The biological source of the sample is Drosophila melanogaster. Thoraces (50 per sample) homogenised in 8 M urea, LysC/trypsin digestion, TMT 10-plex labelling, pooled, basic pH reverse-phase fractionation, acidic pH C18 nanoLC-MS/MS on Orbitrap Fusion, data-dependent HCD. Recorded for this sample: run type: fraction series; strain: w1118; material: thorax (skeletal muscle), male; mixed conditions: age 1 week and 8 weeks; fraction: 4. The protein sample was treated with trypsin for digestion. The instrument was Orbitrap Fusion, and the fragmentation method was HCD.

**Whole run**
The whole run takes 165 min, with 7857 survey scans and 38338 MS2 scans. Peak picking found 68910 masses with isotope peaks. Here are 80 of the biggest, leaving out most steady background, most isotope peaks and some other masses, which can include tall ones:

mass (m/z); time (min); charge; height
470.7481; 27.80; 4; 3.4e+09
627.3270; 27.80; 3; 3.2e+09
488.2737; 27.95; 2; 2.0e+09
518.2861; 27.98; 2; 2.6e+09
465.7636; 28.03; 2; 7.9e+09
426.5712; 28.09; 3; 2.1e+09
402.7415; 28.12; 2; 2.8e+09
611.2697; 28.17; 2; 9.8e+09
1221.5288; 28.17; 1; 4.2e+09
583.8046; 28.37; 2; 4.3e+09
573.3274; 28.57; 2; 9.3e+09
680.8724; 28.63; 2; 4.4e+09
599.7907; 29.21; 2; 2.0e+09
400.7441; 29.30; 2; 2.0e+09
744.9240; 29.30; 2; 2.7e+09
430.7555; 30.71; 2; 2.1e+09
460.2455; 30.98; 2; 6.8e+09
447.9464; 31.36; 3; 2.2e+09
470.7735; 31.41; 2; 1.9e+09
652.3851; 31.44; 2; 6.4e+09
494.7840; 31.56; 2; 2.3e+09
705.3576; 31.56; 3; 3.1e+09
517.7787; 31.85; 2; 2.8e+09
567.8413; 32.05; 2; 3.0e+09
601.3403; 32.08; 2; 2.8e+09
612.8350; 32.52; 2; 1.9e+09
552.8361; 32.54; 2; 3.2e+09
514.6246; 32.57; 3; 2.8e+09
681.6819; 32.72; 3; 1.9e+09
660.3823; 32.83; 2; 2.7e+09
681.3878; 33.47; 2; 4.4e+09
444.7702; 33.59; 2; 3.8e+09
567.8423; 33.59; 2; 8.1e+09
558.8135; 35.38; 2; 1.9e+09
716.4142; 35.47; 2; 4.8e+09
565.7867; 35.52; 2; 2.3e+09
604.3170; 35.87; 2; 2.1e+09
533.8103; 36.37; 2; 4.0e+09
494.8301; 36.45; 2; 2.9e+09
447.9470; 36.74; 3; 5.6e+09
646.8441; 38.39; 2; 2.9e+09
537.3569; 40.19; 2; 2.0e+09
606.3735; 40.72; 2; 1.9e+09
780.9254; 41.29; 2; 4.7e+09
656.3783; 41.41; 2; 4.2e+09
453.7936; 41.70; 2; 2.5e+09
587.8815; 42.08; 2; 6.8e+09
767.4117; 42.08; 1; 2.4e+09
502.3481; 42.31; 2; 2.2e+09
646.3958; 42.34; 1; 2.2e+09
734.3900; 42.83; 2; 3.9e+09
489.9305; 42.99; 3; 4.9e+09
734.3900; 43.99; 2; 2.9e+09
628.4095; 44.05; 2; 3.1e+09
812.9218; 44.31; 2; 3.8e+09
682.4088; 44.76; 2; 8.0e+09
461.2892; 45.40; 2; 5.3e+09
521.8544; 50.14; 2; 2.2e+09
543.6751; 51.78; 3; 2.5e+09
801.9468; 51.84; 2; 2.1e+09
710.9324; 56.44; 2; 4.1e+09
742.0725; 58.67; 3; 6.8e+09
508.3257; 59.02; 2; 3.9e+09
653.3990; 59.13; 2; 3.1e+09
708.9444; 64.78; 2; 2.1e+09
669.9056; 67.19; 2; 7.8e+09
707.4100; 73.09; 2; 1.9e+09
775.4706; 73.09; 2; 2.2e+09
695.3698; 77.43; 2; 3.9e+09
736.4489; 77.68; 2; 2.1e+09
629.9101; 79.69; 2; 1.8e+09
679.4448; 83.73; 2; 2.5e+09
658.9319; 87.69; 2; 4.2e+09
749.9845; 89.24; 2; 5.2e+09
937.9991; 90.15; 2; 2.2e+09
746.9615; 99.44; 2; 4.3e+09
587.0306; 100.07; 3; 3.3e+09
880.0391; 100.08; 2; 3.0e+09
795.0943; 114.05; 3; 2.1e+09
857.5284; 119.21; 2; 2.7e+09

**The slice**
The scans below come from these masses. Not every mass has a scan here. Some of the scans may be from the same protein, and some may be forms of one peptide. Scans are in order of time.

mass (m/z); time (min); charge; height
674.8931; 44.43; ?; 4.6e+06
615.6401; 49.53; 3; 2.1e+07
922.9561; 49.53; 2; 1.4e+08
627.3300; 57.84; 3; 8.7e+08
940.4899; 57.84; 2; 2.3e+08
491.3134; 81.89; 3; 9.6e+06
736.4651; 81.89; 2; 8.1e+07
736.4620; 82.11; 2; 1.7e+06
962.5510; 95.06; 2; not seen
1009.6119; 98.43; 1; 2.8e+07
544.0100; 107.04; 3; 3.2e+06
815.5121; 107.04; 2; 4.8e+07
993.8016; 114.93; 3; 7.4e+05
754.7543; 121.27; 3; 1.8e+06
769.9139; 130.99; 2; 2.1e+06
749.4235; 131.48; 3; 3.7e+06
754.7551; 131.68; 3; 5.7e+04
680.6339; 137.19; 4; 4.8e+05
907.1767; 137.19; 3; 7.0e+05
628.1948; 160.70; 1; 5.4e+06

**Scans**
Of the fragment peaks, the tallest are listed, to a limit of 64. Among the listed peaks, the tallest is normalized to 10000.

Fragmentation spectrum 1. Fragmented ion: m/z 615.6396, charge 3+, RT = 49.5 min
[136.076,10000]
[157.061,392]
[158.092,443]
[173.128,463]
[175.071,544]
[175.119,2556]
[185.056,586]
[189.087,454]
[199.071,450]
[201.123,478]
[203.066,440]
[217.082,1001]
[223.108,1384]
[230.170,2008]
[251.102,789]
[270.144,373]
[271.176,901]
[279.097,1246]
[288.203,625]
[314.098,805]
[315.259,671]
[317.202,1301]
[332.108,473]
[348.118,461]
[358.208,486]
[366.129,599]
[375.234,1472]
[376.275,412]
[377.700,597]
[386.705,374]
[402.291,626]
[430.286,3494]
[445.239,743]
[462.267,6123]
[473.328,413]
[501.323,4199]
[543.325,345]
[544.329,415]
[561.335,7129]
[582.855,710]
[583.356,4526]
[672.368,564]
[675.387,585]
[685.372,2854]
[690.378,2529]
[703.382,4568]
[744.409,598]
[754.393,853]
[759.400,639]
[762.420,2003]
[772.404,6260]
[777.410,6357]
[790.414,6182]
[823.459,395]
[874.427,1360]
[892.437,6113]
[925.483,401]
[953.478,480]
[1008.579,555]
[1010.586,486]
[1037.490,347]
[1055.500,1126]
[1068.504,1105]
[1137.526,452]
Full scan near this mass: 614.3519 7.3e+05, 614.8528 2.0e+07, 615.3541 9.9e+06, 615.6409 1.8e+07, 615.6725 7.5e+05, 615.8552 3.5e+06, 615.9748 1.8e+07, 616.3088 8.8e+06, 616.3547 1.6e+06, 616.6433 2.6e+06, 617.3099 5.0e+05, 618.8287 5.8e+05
Proposed peptides: {"(tmt)-SLADSSYDSEVSSIR": 0.99}
Protein: Unc-112-related protein (Fit1, Q9VZI3)
Interpreted peaks: [(136.076, "immonium Y"), (561.335, "y_5"), (777.410, "y_7"), (772.404, "b_6-H2O"), (790.414, "b_6"), (462.267, "y_4"), (892.437, "y_8"), (703.382, "b_5"), (501.323, "b_3"), (430.286, "b_2"), (685.372, "b_5-H2O"), (175.119, "y_1"), (690.378, "y_6"), (230.170, "intact tag"), (762.420, "a_6"), (375.234, "y_3"), (223.108, "SY-CO internal"), (874.427, "y_8-H2O"), (317.202, "b_1"), (279.097, "YD internal"), (1055.500, "y_9"), (1068.504, "b_8"), (217.082, "SE internal"), (271.176, "y_2-NH3"), (314.098, "DSE-H2O internal"), (251.102, "SY internal"), (445.239, "y_4-NH3"), (759.400, "y_7-H2O"), (402.291, "a_2"), (288.203, "y_2"), (366.129, "SYD internal"), (185.056, "DS-H2O internal"), (675.387, "a_5"), (672.368, "y_6-H2O"), (175.071, "SS internal"), (358.208, "y_3-NH3"), (953.478, "b_7"), (201.123, "SI internal"), (332.108, "DSE internal"), (173.128, "SI-CO internal"), (348.118, "SYD-H2O internal"), (189.087, "SE-CO internal"), (1137.526, "b_9-H2O"), (199.071, "SE-H2O internal"), (158.092, "y_1-NH3"), (203.066, "DS internal"), (473.328, "a_3"), (925.483, "a_7"), (157.061, "SS-H2O internal"), (1037.490, "y_9-H2O"), (543.325, "y_5-H2O")]

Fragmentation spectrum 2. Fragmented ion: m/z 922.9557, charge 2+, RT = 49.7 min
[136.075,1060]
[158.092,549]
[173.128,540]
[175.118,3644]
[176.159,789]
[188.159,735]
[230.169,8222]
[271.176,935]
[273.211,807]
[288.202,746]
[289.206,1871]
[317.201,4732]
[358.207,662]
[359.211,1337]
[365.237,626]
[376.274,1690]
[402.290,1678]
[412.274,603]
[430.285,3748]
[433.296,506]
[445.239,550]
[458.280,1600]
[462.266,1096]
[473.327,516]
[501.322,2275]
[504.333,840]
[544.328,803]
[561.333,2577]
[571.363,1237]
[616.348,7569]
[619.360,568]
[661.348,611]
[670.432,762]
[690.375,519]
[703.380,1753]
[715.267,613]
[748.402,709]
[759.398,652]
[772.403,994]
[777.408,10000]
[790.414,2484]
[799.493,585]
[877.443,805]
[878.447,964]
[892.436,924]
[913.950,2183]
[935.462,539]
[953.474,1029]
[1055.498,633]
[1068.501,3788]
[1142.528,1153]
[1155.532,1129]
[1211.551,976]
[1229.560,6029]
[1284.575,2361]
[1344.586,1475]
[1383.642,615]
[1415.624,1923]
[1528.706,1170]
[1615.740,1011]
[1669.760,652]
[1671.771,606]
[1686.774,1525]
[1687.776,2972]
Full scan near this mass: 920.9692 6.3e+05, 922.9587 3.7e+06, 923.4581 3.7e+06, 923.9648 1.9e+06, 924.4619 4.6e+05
The same neutral mass as scan 1, at another charge and at about the same time. Shared peaks include that scan's y_1, y_2, y_4, y_5, y_6, y_7, y_8 and y_9.
Proposed peptides: {"(tmt)-SLADSSYDSEVSSIR": 0.99}
Protein: Unc-112-related protein (Fit1, Q9VZI3)
Interpreted peaks: [(777.408, "y_7"), (230.169, "intact tag"), (616.348, "b_4"), (1229.560, "y_11"), (317.201, "b_1"), (1068.501, "b_8"), (430.285, "b_2"), (175.118, "y_1"), (561.333, "y_5"), (790.414, "b_6"), (1284.575, "b_10"), (501.322, "b_3"), (913.950, "parent-H2O++"), (1415.624, "y_13"), (289.206, "a_1"), (703.380, "b_5"), (402.290, "a_2"), (1344.586, "y_12"), (1528.706, "y_14"), (1142.528, "y_10"), (1155.532, "b_9"), (462.266, "y_4"), (136.075, "immonium Y"), (953.474, "b_7"), (772.403, "b_6-H2O"), (1211.551, "y_11-H2O"), (271.176, "y_2-NH3"), (892.436, "y_8"), (288.202, "y_2"), (358.207, "y_3-NH3"), (759.398, "y_7-H2O"), (1055.498, "y_9"), (1383.642, "b_11"), (412.274, "b_2-H2O"), (445.239, "y_4-NH3"), (158.092, "y_1-NH3"), (935.462, "b_7-H2O"), (690.375, "y_6"), (473.327, "a_3")]

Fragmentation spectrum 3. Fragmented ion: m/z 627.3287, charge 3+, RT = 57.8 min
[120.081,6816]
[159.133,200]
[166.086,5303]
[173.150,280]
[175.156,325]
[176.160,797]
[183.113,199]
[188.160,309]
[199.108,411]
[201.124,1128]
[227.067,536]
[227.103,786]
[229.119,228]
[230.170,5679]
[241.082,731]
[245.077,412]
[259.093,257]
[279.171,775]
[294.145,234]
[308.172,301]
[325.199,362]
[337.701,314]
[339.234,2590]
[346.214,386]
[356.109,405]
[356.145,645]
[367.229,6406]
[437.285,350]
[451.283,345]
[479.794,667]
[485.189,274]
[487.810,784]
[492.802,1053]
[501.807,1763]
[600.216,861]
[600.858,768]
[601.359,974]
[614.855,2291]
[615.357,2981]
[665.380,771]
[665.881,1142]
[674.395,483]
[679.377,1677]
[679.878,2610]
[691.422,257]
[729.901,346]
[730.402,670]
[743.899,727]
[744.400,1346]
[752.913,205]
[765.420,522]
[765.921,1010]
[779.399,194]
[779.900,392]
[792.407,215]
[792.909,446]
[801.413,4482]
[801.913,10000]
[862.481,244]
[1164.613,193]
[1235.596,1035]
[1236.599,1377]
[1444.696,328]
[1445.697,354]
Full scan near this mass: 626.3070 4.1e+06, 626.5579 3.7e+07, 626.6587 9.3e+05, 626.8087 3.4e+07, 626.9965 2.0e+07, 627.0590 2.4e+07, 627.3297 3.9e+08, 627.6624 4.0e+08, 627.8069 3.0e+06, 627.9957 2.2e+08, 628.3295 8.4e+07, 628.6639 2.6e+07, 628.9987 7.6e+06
Proposed peptides: {"(tmt)-HPARPLTPEEEDLF": 0.99}
Protein: Mf5 protein (Mf, Q9VFC7)
Interpreted peaks: [(120.081, "immonium F"), (367.229, "b_1"), (230.170, "intact tag"), (166.086, "y_1"), (801.413, "b_12++"), (615.357, "b_9++ M+1"), (679.878, "b_10++ M+1"), (339.234, "a_1"), (614.855, "b_9++"), (501.807, "b_7++"), (679.377, "b_10++"), (201.124, "DL-CO internal"), (492.802, "b_7-H2O++"), (600.216, "PEEED internal"), (227.103, "PE internal"), (279.171, "y_2"), (241.082, "EE-H2O internal"), (743.899, "b_11++"), (356.145, "PEE internal"), (227.067, "ED-H2O internal"), (674.395, "b_4-NH3"), (245.077, "ED internal"), (199.108, "TP internal"), (346.214, "b_4++"), (325.199, "PAR internal"), (451.283, "b_6++"), (337.701, "b_4-NH3++"), (485.189, "PEEE internal"), (691.422, "b_4"), (259.093, "EE internal"), (229.119, "DL internal"), (792.407, "b_12-H2O++")]

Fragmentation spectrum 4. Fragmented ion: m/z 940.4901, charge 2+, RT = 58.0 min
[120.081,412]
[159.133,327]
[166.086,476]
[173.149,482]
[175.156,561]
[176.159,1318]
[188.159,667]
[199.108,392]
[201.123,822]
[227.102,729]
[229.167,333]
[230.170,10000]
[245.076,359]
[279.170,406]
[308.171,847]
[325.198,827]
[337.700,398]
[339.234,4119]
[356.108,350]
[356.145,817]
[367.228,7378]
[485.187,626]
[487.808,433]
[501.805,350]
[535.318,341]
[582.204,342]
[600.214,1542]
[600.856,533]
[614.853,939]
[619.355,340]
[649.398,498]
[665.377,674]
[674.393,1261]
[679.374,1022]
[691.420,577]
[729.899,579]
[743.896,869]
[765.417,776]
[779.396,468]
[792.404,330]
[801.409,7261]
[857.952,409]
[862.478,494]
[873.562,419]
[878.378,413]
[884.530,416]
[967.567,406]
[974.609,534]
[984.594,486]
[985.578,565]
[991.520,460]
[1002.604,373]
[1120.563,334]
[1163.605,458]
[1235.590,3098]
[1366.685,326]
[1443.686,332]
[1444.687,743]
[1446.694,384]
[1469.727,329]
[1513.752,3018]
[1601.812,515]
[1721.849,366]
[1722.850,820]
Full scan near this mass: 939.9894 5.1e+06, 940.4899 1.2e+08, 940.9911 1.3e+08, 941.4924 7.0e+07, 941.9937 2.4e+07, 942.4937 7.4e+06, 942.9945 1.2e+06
The same neutral mass as scan 3, at another charge and at about the same time. The peaks in common include that scan's b_4, b_7++, b_9++, b_10++, b_11++, b_12++, y_1 and y_2.
Proposed peptides: {"(tmt)-HPARPLTPEEEDLF": 0.99}
Protein: Mf5 protein (Mf, Q9VFC7)
Interpreted peaks: [(230.170, "intact tag"), (367.228, "b_1"), (801.409, "b_12++"), (339.234, "a_1"), (1513.752, "y_13"), (600.214, "PEEED internal"), (674.393, "b_4-NH3"), (679.374, "b_10++"), (614.853, "b_9++"), (743.896, "b_11++"), (325.198, "PAR internal"), (356.145, "PEE internal"), (227.102, "PE internal"), (485.187, "PEEE internal"), (691.420, "b_4"), (985.578, "b_7-NH3"), (974.609, "a_7"), (1601.812, "b_12"), (984.594, "b_7-H2O"), (166.086, "y_1"), (884.530, "b_6-NH3"), (878.378, "y_7"), (120.081, "immonium F"), (857.952, "b_13++"), (279.170, "y_2"), (199.108, "TP internal"), (1002.604, "b_7"), (245.076, "ED internal"), (501.805, "b_7++"), (535.318, "b_3"), (792.404, "b_12-H2O++")]

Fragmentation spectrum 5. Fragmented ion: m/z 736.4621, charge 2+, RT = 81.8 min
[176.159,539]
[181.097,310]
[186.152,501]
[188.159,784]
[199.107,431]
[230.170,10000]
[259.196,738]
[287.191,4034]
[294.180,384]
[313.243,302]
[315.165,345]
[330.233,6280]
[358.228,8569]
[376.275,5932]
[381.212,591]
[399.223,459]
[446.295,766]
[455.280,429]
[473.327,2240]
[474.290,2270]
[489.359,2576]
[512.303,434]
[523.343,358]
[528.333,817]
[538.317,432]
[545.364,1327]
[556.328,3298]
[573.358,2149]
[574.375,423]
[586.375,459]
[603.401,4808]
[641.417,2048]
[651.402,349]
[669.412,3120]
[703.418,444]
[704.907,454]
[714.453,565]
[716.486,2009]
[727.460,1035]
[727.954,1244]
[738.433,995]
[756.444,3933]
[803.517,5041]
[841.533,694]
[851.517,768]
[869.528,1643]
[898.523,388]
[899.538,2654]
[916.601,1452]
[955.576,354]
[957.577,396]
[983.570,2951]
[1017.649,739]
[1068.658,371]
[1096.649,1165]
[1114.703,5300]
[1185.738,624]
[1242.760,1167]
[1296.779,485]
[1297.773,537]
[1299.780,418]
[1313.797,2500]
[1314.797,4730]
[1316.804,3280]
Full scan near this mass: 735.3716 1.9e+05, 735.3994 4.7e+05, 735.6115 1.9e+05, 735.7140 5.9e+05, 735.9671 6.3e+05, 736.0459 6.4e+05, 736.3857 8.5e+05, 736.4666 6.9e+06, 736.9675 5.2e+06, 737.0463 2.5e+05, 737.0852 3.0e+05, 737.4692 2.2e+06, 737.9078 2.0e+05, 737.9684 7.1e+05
Proposed peptides: {"(tmt)-GAPTISINLK(tmt)": 0.99}
Protein: Unc-112-related protein (Fit1, Q9VZI3)
Interpreted peaks: [(230.170, "intact tag"), (358.228, "b_2"), (330.233, "a_2"), (376.275, "y_1"), (1114.703, "y_8"), (803.517, "y_5"), (603.401, "y_3"), (287.191, "b_1"), (756.444, "b_6"), (556.328, "b_4"), (669.412, "b_5"), (983.570, "b_8"), (489.359, "y_2"), (641.417, "a_5"), (716.486, "y_4"), (869.528, "b_7"), (916.601, "y_6"), (727.954, "parent-NH3++"), (1096.649, "b_9"), (727.460, "parent-H2O++"), (738.433, "b_6-H2O"), (528.333, "a_4"), (851.517, "b_7-H2O"), (1017.649, "y_7"), (259.196, "a_1"), (841.533, "a_7"), (1185.738, "y_9"), (399.223, "PTIS internal"), (586.375, "y_3-NH3"), (512.303, "PTISI internal"), (538.317, "b_4-H2O"), (199.107, "PT internal"), (455.280, "b_3"), (1068.658, "a_9"), (955.576, "a_8"), (651.402, "b_5-H2O"), (315.165, "SIN internal"), (181.097, "PT-H2O internal")]
Looks chimeric with: (tmt)-PFVPVETPK(tmt), 2+, precursor 736.45. Ions: y_2 473.327, b_2 474.290, b_3 573.358, y_3 574.375, y_4 703.418, b_6 898.523, y_6 899.538

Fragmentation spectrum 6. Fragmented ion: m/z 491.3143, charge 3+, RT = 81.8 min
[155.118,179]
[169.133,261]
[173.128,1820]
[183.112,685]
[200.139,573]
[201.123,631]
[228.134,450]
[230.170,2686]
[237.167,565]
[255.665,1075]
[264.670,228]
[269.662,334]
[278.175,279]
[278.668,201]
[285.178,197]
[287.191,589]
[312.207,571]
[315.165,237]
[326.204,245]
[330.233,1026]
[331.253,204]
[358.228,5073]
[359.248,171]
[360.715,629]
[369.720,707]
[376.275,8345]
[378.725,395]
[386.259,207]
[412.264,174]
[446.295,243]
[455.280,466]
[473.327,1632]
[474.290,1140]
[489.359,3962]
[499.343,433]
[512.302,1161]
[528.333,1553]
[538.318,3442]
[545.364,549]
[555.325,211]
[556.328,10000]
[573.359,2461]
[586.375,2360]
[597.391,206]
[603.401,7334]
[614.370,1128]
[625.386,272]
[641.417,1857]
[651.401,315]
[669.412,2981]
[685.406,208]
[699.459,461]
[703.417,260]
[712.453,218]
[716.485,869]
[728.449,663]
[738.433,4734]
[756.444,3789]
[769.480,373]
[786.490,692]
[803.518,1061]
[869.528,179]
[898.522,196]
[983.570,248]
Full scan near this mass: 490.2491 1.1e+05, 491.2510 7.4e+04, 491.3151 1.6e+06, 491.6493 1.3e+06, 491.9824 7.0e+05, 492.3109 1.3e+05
The same neutral mass as scan 5, at another charge and at about the same time. The peaks in common include that scan's b_6, b_7, b_8, y_1, y_2, y_3, y_4 and y_5.
Proposed peptides: {"(tmt)-GAPTISINLK(tmt)": 0.99}
Protein: Unc-112-related protein (Fit1, Q9VZI3)
Interpreted peaks: [(556.328, "b_4"), (376.275, "y_1"), (603.401, "y_3"), (358.228, "b_2"), (738.433, "b_6-H2O"), (489.359, "y_2"), (756.444, "b_6"), (538.318, "b_4-H2O"), (669.412, "b_5"), (230.170, "intact tag"), (586.375, "y_3-NH3"), (641.417, "a_5"), (173.128, "IS-CO internal"), (528.333, "a_4"), (803.518, "y_5"), (330.233, "a_2"), (716.485, "y_4"), (786.490, "y_5-NH3"), (183.112, "IS-H2O internal"), (728.449, "a_6"), (201.123, "IS internal"), (287.191, "b_1"), (200.139, "IN-CO internal"), (455.280, "b_3"), (699.459, "y_4-NH3"), (228.134, "IN internal"), (651.401, "b_5-H2O"), (983.570, "b_8"), (315.165, "SIN internal"), (869.528, "b_7"), (359.248, "y_1-NH3")]
Looks chimeric with: (tmt)-PFVPVETPK(tmt), 3+, precursor 491.30. Ions: y_2 473.327, b_2 474.290, b_3 573.359, y_4 703.417, b_5 769.480, b_6 898.522

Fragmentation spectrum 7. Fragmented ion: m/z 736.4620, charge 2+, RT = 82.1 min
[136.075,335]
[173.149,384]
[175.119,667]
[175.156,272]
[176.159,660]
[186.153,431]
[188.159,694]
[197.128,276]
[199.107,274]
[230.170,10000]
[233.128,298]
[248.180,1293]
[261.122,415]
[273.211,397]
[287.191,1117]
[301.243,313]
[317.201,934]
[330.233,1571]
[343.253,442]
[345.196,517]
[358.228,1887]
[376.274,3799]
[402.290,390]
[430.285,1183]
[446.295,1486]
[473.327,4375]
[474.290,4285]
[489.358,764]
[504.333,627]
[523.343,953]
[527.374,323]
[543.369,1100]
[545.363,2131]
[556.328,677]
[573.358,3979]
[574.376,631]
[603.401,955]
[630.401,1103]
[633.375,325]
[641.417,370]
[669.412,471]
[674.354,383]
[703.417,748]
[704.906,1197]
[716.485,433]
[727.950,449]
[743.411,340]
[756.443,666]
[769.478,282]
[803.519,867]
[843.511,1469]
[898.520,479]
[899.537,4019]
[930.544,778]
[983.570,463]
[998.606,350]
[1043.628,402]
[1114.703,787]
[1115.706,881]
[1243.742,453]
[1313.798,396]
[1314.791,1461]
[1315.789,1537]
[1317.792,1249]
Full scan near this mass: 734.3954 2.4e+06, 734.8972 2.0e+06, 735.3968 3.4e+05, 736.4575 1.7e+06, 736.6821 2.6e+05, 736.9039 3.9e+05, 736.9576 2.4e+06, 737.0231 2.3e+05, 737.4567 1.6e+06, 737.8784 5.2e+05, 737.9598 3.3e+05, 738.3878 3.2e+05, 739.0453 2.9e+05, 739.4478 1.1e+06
Same precursor as scan 5 and at about the same time. Recurring here: that scan's b_6, b_8, y_1, y_2, y_3, y_4, y_5 and y_8.
Proposed peptides: {"(tmt)-GAPTISINLK(tmt)": 0.99}
Protein: Unc-112-related protein (Fit1, Q9VZI3)
Interpreted peaks: [(230.170, "intact tag"), (376.274, "y_1"), (358.228, "b_2"), (330.233, "a_2"), (287.191, "b_1"), (603.401, "y_3"), (1115.706, "y_8 M+1"), (803.519, "y_5"), (1114.703, "y_8"), (489.358, "y_2"), (556.328, "b_4"), (756.443, "b_6"), (669.412, "b_5"), (983.570, "b_8"), (727.950, "parent-NH3++"), (716.485, "y_4"), (641.417, "a_5")]
Looks chimeric with: (tmt)-PFVPVETPK(tmt), 2+, precursor 736.45. Ions: y_2 473.327, b_2 474.290, b_3 573.358, y_3 574.376, y_4 703.417, b_5 769.478, b_6 898.520, y_6 899.537, y_7 998.606

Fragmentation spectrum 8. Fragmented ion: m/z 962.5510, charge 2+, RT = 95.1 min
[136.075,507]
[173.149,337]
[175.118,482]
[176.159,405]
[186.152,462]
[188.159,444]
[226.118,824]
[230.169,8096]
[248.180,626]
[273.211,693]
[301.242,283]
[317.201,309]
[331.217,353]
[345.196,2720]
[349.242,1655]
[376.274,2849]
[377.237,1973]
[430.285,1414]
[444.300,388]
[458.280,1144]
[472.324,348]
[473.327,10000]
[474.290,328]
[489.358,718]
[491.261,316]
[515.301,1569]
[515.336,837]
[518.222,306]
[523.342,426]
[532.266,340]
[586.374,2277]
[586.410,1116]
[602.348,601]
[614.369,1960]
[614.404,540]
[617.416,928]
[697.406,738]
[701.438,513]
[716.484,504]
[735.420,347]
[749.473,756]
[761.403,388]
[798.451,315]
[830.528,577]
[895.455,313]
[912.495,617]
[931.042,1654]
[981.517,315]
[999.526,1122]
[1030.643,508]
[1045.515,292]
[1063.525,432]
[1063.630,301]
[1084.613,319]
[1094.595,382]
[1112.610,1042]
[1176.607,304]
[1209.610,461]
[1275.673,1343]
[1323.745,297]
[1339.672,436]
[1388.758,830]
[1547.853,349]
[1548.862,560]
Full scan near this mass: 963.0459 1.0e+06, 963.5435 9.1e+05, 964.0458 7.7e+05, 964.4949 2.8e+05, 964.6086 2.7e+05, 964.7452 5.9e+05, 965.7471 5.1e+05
Proposed peptides: {"(tmt)-FPQYESLNVQIK(tmt)": 0.99}
Protein: Mitochondrial ribosomal protein L48, isoform A (mRpL48, Q9VQ35)
Interpreted peaks: [(230.169, "intact tag"), (376.274, "y_1"), (377.237, "b_1"), (349.242, "a_1"), (617.416, "y_3"), (489.358, "y_2"), (602.348, "b_3"), (830.528, "y_5"), (1548.862, "y_11 M+1"), (1030.643, "y_7"), (136.075, "immonium Y"), (716.484, "y_4"), (1547.853, "y_11"), (474.290, "b_2")]
Looks chimeric with: (tmt)-DIGVM(ox)TNSIYIPK(tmt), 2+, precursor 963.04. Ions: b_2 458.280, y_2 473.327, b_3 515.301, y_3 586.410, b_4 614.369, y_4 749.473, b_5 761.403, b_8 1063.525, y_7 1063.630, b_9 1176.607, b_10 1339.672

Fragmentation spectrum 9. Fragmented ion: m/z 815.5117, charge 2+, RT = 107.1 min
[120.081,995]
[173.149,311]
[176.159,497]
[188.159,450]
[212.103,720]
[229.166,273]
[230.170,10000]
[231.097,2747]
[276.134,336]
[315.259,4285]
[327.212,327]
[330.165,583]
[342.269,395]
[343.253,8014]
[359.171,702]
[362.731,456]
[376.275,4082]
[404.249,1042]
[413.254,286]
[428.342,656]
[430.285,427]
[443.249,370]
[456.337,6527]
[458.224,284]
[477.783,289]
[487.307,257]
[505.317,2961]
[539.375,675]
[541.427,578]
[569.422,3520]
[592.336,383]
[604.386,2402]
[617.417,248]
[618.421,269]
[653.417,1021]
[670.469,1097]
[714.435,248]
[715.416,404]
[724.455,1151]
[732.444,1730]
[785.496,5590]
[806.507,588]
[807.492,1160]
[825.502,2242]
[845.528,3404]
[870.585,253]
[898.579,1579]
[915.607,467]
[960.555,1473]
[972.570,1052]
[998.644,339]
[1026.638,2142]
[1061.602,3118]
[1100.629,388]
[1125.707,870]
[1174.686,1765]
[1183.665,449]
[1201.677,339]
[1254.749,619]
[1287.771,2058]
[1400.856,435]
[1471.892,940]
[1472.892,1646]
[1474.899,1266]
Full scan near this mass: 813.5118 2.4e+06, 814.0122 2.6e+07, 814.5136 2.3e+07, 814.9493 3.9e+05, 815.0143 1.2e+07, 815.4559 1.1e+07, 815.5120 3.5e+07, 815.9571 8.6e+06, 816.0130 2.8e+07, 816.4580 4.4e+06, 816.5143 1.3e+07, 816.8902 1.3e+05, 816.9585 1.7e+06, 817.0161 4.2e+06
Proposed peptides: {"(tmt)-ILITDLQVEK(tmt)": 0.99}
Protein: Unc-112-related protein (Fit1, Q9VZI3)
Interpreted peaks: [(230.170, "intact tag"), (343.253, "b_1"), (456.337, "b_2"), (785.496, "b_5"), (315.259, "a_1"), (376.275, "y_1"), (569.422, "b_3"), (845.528, "y_5"), (1061.602, "y_7"), (505.317, "y_2"), (604.386, "y_3"), (1026.638, "b_7"), (1287.771, "y_9"), (1174.686, "y_8"), (732.444, "y_4"), (898.579, "b_6"), (960.555, "y_6"), (670.469, "b_4"), (1125.707, "b_8"), (428.342, "a_2"), (1254.749, "b_9"), (806.507, "parent-H2O++"), (330.165, "ITD internal"), (541.427, "a_3"), (715.416, "y_4-NH3"), (443.249, "LITD internal"), (998.644, "a_7"), (458.224, "TDLQ internal"), (487.307, "y_2-H2O"), (870.585, "a_6"), (714.435, "y_4-H2O")]

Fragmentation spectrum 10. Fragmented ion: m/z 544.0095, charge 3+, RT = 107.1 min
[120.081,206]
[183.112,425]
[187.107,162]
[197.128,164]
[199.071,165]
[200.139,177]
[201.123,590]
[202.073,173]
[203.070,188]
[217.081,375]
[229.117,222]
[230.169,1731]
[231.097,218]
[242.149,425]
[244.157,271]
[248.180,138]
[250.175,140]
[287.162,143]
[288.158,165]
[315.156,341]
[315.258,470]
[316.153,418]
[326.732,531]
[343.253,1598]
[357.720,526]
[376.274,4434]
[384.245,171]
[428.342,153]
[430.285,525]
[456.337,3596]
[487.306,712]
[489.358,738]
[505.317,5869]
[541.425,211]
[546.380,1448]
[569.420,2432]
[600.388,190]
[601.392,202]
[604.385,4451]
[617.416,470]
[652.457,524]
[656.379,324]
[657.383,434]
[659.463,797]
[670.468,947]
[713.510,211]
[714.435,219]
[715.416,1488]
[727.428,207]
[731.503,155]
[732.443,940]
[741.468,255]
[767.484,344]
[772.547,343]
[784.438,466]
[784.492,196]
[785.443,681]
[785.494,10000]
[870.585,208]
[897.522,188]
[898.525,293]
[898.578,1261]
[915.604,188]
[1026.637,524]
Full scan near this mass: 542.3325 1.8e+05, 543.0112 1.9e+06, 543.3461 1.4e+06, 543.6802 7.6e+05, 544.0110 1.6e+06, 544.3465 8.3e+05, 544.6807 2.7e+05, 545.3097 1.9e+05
The same neutral mass as scan 9, in a different charge state and at about the same time. Recurring here: that scan's b_4, b_5, b_6, b_7, y_1, y_2, y_3 and y_4.
Proposed peptides: {"(tmt)-ILITDLQVEK(tmt)": 0.99}
Protein: Unc-112-related protein (Fit1, Q9VZI3)
Interpreted peaks: [(785.494, "b_5"), (505.317, "y_2"), (604.385, "y_3"), (376.274, "y_1"), (456.337, "b_2"), (569.420, "b_3"), (230.169, "intact tag"), (343.253, "b_1"), (715.416, "y_4-NH3"), (898.578, "b_6"), (670.468, "b_4"), (732.443, "y_4"), (487.306, "y_2-H2O"), (201.123, "DL-CO internal"), (357.720, "y_4-H2O++"), (1026.637, "b_7"), (652.457, "b_4-H2O"), (315.258, "a_1"), (242.149, "LQ internal"), (217.081, "TD internal"), (767.484, "b_5-H2O"), (244.157, "y_2-H2O++"), (229.117, "DL internal"), (714.435, "y_4-H2O"), (541.425, "a_3"), (870.585, "a_6"), (199.071, "TD-H2O internal"), (428.342, "a_2")]
Looks chimeric with: (tmt)-LSPEQLIQIK(tmt), 3+, precursor 543.01. Ions: b_2 430.285, y_2 489.358, y_3 617.416, b_4 656.379, b_5 784.438, b_6 897.522

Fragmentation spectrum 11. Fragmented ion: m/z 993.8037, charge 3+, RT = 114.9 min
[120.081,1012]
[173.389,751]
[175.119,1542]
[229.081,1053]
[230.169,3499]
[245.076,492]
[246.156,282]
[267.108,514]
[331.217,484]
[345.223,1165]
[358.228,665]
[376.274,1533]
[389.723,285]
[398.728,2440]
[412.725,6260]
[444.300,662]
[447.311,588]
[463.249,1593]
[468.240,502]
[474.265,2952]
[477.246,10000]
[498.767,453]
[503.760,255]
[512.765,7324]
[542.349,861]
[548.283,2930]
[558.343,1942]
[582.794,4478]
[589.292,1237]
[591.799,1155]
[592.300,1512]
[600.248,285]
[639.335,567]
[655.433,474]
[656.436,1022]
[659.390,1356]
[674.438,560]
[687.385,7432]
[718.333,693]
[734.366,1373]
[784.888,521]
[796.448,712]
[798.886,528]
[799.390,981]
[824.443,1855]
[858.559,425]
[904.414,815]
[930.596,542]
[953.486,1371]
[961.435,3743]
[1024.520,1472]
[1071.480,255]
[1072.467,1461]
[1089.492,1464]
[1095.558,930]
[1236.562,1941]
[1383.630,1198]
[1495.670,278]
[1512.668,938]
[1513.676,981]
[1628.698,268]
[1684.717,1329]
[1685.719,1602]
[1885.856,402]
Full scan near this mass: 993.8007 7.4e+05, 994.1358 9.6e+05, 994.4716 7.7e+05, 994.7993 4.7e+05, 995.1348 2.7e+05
Proposed peptides: {"(tmt)-TLNEHEAASLGDEFFQGWEDEVAR": 0.99}
Protein: LD28489p (CG17338, Q8MT77)
Interpreted peaks: [(477.246, "b_6++"), (687.385, "b_4"), (512.765, "b_7++"), (412.725, "b_5++"), (582.794, "b_9-H2O++"), (961.435, "y_8"), (230.169, "intact tag"), (474.265, "y_4"), (548.283, "b_8++"), (558.343, "b_3"), (1236.562, "y_10"), (824.443, "b_5"), (1685.719, "y_14 M+1"), (175.119, "y_1"), (592.300, "b_9++ M+1"), (1024.520, "b_7"), (1089.492, "y_9"), (1072.467, "y_9-NH3"), (734.366, "b_12++"), (953.486, "b_6"), (659.390, "a_4"), (1684.717, "y_14"), (589.292, "y_5"), (1383.630, "y_11"), (345.223, "y_3"), (591.799, "b_9++"), (120.081, "immonium F"), (799.390, "b_13++ M+1"), (1513.676, "y_12 M+1"), (1512.668, "y_12"), (1095.558, "b_8"), (904.414, "y_7"), (796.448, "a_5"), (718.333, "y_6"), (444.300, "b_2"), (639.335, "b_10-H2O++"), (798.886, "b_13++"), (267.108, "EH internal"), (468.240, "b_6-H2O++"), (245.076, "DE internal"), (331.217, "b_1"), (246.156, "y_2"), (503.760, "b_7-H2O++"), (1071.480, "y_9-H2O")]

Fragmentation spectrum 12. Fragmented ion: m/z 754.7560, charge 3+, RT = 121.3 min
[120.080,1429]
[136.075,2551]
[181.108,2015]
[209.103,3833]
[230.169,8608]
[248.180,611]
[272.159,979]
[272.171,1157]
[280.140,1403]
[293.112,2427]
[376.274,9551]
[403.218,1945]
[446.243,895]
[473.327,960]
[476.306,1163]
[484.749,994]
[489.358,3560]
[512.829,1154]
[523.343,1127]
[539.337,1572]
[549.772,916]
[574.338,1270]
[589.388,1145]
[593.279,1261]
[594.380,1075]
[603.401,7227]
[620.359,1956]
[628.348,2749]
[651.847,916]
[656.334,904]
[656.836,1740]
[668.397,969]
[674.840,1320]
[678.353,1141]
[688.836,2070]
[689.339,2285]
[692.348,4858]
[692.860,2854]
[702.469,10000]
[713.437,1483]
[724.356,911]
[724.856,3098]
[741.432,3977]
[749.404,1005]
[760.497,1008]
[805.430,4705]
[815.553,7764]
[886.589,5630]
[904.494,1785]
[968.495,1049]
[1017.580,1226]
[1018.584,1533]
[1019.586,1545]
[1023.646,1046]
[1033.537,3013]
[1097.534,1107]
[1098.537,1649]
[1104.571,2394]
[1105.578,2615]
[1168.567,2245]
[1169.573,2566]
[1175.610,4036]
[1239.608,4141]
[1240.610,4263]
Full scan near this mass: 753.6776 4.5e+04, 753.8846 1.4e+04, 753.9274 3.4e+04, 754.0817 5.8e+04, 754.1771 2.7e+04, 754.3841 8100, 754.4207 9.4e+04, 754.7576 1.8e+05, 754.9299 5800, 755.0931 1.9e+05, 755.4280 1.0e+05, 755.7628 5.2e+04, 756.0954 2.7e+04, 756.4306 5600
Proposed peptides: {"(tmt)-SEM(ox)VIYEAAHAIVNLK(tmt)": 0.99}
Protein: Coatomer subunit gamma (gammaCOP, Q8I0G5)
Interpreted peaks: [(702.469, "y_4"), (376.274, "y_1"), (230.169, "intact tag"), (815.553, "y_5"), (603.401, "y_3"), (886.589, "y_6"), (692.348, "b_4"), (805.430, "b_5"), (1240.610, "b_9 M+1"), (1239.608, "b_9"), (1175.610, "b_9-CH4SO"), (741.432, "b_5-CH4SO"), (209.103, "AH internal"), (489.358, "y_2"), (1033.537, "b_7-CH4SO"), (628.348, "b_4-CH4SO"), (1105.578, "b_8-CH4SO M+1"), (1169.573, "b_8 M+1"), (136.075, "immonium Y"), (293.112, "YE internal"), (1104.571, "b_8-CH4SO"), (689.339, "b_10++ M+1"), (1168.567, "b_8"), (688.836, "b_10++"), (181.108, "AH-CO internal"), (904.494, "b_6-CH4SO"), (539.337, "y_8-NH3++"), (280.140, "AAH internal"), (593.279, "b_3"), (1097.534, "b_7"), (968.495, "b_6"), (1023.646, "y_7"), (724.356, "b_11++"), (446.243, "b_2")]

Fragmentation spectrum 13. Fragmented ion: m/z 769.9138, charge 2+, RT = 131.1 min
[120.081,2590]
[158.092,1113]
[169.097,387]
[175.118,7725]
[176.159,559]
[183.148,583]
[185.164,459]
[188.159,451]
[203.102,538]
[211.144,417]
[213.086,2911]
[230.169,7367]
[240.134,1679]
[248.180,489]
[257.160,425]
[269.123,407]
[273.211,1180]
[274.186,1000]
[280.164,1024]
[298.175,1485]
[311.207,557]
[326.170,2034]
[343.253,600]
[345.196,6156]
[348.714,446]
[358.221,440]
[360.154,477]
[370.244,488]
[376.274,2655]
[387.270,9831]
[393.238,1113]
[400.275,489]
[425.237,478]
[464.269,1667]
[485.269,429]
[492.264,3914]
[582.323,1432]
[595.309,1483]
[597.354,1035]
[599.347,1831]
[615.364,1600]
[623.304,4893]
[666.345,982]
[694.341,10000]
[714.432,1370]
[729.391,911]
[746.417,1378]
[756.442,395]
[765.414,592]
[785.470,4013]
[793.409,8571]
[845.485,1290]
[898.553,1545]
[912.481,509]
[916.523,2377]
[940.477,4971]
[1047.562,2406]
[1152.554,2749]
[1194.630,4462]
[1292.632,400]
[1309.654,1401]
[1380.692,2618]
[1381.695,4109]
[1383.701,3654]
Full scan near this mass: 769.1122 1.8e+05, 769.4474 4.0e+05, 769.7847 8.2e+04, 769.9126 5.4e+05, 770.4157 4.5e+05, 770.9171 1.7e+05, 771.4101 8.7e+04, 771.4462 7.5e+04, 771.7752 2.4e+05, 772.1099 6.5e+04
Proposed peptides: {"(tmt)-DFMAVFPDLVR": 0.99}
Protein: Farnesyl pyrophosphate synthase (Fpps, Q7KN61)
Interpreted peaks: [(694.341, "b_4"), (387.270, "y_3"), (793.409, "b_5"), (175.118, "y_1"), (230.169, "intact tag"), (345.196, "b_1"), (940.477, "b_6"), (623.304, "b_3"), (1194.630, "y_10"), (492.264, "b_2"), (213.086, "PD internal"), (1152.554, "b_8"), (120.081, "immonium F"), (1047.562, "y_9"), (916.523, "y_8"), (326.170, "PDL internal"), (599.347, "y_5"), (464.269, "a_2"), (595.309, "a_3"), (582.323, "y_5-NH3"), (746.417, "y_6"), (845.485, "y_7"), (158.092, "y_1-NH3"), (274.186, "y_2"), (666.345, "a_4"), (729.391, "y_6-NH3"), (765.414, "a_5"), (912.481, "a_6"), (370.244, "y_3-NH3"), (425.237, "PDLV internal"), (360.154, "FPD internal"), (485.269, "y_4-NH3"), (257.160, "y_2-NH3")]

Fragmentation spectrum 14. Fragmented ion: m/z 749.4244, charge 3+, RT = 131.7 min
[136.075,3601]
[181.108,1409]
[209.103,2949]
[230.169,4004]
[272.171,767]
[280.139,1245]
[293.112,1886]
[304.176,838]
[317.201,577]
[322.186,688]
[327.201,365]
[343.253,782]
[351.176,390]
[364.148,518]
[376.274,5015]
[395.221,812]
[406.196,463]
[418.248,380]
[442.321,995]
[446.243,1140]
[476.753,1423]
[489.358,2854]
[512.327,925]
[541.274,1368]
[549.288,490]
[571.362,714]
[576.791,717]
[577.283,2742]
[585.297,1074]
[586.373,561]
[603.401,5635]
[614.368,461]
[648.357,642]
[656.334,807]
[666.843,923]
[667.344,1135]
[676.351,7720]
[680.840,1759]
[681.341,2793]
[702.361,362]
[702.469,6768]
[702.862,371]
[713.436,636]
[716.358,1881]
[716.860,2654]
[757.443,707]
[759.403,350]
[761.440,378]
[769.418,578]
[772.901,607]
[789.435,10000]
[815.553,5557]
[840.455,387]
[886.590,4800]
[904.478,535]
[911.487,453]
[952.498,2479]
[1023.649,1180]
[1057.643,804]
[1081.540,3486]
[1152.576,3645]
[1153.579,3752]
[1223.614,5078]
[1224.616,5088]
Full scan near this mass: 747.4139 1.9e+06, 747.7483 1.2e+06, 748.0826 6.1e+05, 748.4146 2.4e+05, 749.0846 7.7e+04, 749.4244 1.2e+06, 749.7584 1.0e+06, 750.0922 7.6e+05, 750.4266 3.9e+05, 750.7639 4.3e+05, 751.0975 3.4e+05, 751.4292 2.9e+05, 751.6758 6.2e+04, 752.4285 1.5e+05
Compared with scan 12, this peptide measures about 15.99 Da lighter. The peaks in common include that scan's b_2, y_1, y_2, y_3, y_4, y_5, y_6 and y_7. Shifted by that mass: scan 12's b_3 to 577.283, b_4 to 676.351, b_5 to 789.435, b_6 to 952.498, b_7 to 1081.540.
Proposed peptides: {"(tmt)-SEMVIYEAAHAIVNLK(tmt)": 0.99}
Protein: Coatomer subunit gamma (gammaCOP, Q8I0G5)
Interpreted peaks: [(789.435, "b_5"), (676.351, "b_4"), (702.469, "y_4"), (603.401, "y_3"), (815.553, "y_5"), (1224.616, "b_9 M+1"), (1223.614, "b_9"), (376.274, "y_1"), (886.590, "y_6"), (230.169, "intact tag"), (1153.579, "b_8 M+1"), (1152.576, "b_8"), (136.075, "immonium Y"), (1081.540, "b_7"), (209.103, "AH internal"), (489.358, "y_2"), (681.341, "b_10++ M+1"), (577.283, "b_3"), (716.860, "b_11++ M+1"), (952.498, "b_6"), (293.112, "YE internal"), (716.358, "b_11++"), (680.840, "b_10++"), (181.108, "AH-CO internal"), (280.139, "AAH internal"), (1023.649, "y_7"), (446.243, "b_2"), (512.327, "y_7++"), (322.186, "HAI internal"), (648.357, "a_4"), (772.901, "b_12++"), (317.201, "b_1"), (586.373, "y_3-NH3"), (364.148, "YEA internal"), (549.288, "a_3"), (406.196, "IYE internal"), (351.176, "AAHA internal"), (418.248, "a_2"), (761.440, "a_5"), (327.201, "IVN internal")]

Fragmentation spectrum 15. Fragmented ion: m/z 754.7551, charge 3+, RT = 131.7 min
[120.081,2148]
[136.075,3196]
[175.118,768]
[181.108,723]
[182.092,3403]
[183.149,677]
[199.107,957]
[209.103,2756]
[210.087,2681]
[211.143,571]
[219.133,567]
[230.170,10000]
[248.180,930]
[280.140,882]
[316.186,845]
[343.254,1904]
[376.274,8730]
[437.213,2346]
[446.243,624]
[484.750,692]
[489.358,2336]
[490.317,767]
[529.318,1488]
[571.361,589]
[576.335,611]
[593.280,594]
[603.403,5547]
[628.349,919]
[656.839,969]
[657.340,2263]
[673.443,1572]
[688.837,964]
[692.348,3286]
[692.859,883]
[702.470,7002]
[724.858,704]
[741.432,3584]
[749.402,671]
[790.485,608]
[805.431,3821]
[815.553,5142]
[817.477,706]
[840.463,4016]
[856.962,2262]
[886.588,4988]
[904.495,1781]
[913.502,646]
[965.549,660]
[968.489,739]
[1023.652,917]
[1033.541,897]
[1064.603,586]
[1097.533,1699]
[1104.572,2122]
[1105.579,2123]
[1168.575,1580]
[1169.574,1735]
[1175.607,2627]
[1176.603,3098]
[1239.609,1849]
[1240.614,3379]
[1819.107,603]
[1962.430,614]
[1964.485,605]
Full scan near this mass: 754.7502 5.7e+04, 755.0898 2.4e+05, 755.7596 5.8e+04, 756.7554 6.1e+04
The same precursor as scan 12, but 10 min later. Recurring here: scan 12's b_10++, y_1, y_2, y_3, y_4, y_5, y_6 and y_7.
Proposed peptides: {"(tmt)-SEM(ox)VIYEAAHAIVNLK(tmt)": 0.99}
Protein: Coatomer subunit gamma (gammaCOP, Q8I0G5)
Interpreted peaks: [(230.170, "intact tag"), (376.274, "y_1"), (702.470, "y_4"), (603.403, "y_3"), (815.553, "y_5"), (886.588, "y_6"), (805.431, "b_5"), (741.432, "b_5-CH4SO"), (692.348, "b_4"), (136.075, "immonium Y"), (1176.603, "b_9-CH4SO M+1"), (209.103, "AH internal"), (1175.607, "b_9-CH4SO"), (489.358, "y_2"), (1105.579, "b_8-CH4SO M+1"), (1104.572, "b_8-CH4SO"), (1239.609, "b_9"), (904.495, "b_6-CH4SO"), (1169.574, "b_8 M+1"), (1097.533, "b_7"), (1168.575, "b_8"), (688.837, "b_10++"), (628.349, "b_4-CH4SO"), (1023.652, "y_7"), (1033.541, "b_7-CH4SO"), (280.140, "AAH internal"), (968.489, "b_6"), (181.108, "AH-CO internal"), (446.243, "b_2"), (593.280, "b_3")]

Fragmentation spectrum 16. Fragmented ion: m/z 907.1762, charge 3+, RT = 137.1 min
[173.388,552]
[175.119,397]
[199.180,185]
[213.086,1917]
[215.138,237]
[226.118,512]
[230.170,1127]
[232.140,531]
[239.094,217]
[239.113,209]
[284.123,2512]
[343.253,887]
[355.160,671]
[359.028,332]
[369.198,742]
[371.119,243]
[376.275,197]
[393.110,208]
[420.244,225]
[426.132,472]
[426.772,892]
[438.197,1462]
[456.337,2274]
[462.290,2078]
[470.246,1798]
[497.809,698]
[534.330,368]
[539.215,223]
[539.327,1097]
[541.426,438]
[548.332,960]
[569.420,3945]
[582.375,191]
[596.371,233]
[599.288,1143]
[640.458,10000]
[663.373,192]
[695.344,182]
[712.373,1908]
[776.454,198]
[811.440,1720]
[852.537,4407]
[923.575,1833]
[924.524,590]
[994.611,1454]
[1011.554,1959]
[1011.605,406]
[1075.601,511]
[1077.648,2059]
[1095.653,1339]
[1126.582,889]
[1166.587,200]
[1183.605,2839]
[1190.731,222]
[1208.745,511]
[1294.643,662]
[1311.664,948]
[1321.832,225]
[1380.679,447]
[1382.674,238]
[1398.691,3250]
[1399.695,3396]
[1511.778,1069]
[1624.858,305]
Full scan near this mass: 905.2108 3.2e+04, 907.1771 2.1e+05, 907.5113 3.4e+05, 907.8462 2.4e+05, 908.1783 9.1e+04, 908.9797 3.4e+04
Proposed peptides: {"(tmt)-LLIAPDAATLISQGDSLVLETHGR": 0.99}
Protein: Dystrophin, isoforms A/C/F/G/H (Dys, Q9VDW6)
Interpreted peaks: [(640.458, "b_4"), (852.537, "b_6"), (569.420, "b_3"), (1399.695, "y_13 M+1"), (1398.691, "y_13"), (1183.605, "y_11"), (284.123, "APD internal"), (456.337, "b_2"), (1077.648, "b_9-H2O"), (1011.554, "y_9"), (213.086, "PD internal"), (712.373, "y_6"), (923.575, "b_7"), (470.246, "y_4"), (811.440, "y_7"), (994.611, "b_8"), (1095.653, "b_9"), (599.288, "y_5"), (230.170, "intact tag"), (1511.778, "y_14"), (1311.664, "y_12"), (1126.582, "y_10"), (343.253, "b_1"), (369.198, "y_3"), (355.160, "APDA internal"), (1294.643, "y_12-NH3"), (924.524, "y_8"), (232.140, "y_2"), (1208.745, "b_10"), (1380.679, "y_13-H2O"), (541.426, "a_3"), (175.119, "y_1"), (1624.858, "y_15"), (215.138, "TL internal"), (1321.832, "b_11"), (1190.731, "b_10-H2O"), (239.113, "TH internal"), (1166.587, "y_11-NH3"), (695.344, "y_6-NH3")]

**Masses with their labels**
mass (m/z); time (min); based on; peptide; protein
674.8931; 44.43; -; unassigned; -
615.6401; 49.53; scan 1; (tmt)-SLADSSYDSEVSSIR; Fit1
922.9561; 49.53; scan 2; (tmt)-SLADSSYDSEVSSIR; Fit1
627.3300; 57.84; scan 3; (tmt)-HPARPLTPEEEDLF; Mf5 protein (Q9VFC7)
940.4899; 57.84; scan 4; (tmt)-HPARPLTPEEEDLF; Mf5 protein (Q9VFC7)
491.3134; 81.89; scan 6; (tmt)-GAPTISINLK(tmt); Fit1
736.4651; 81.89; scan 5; (tmt)-GAPTISINLK(tmt); Fit1
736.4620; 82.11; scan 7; (tmt)-GAPTISINLK(tmt); Fit1
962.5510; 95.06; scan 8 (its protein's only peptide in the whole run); (tmt)-FPQYESLNVQIK(tmt); mRpL48 (rests on one peptide)
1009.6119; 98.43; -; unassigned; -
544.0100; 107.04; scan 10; (tmt)-ILITDLQVEK(tmt); Fit1
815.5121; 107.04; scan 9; (tmt)-ILITDLQVEK(tmt); Fit1
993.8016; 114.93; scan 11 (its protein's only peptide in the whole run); (tmt)-TLNEHEAASLGDEFFQGWEDEVAR; LD28489p (Q8MT77) (rests on one peptide)
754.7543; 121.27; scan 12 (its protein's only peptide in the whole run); (tmt)-SEM(ox)VIYEAAHAIVNLK(tmt); gammaCOP (rests on one peptide)
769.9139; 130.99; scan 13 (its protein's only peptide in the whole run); (tmt)-DFMAVFPDLVR; Fpps (rests on one peptide)
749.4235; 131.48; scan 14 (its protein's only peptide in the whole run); (tmt)-SEMVIYEAAHAIVNLK(tmt); gammaCOP (rests on one peptide)
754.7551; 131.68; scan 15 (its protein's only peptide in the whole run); (tmt)-SEM(ox)VIYEAAHAIVNLK(tmt); gammaCOP (rests on one peptide)
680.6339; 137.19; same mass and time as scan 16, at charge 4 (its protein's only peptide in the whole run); (tmt)-LLIAPDAATLISQGDSLVLETHGR; Dys (rests on one peptide)
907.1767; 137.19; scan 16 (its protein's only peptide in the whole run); (tmt)-LLIAPDAATLISQGDSLVLETHGR; Dys (rests on one peptide)
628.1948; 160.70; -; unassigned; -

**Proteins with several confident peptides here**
- Scans 1, 2, 5, 6, 7, 9 and 10: 3 peptides of Unc-112-related protein (Fit1, Q9VZI3). These scans cover residues 13-22, 444-453 and 511-525 of its 708 residues.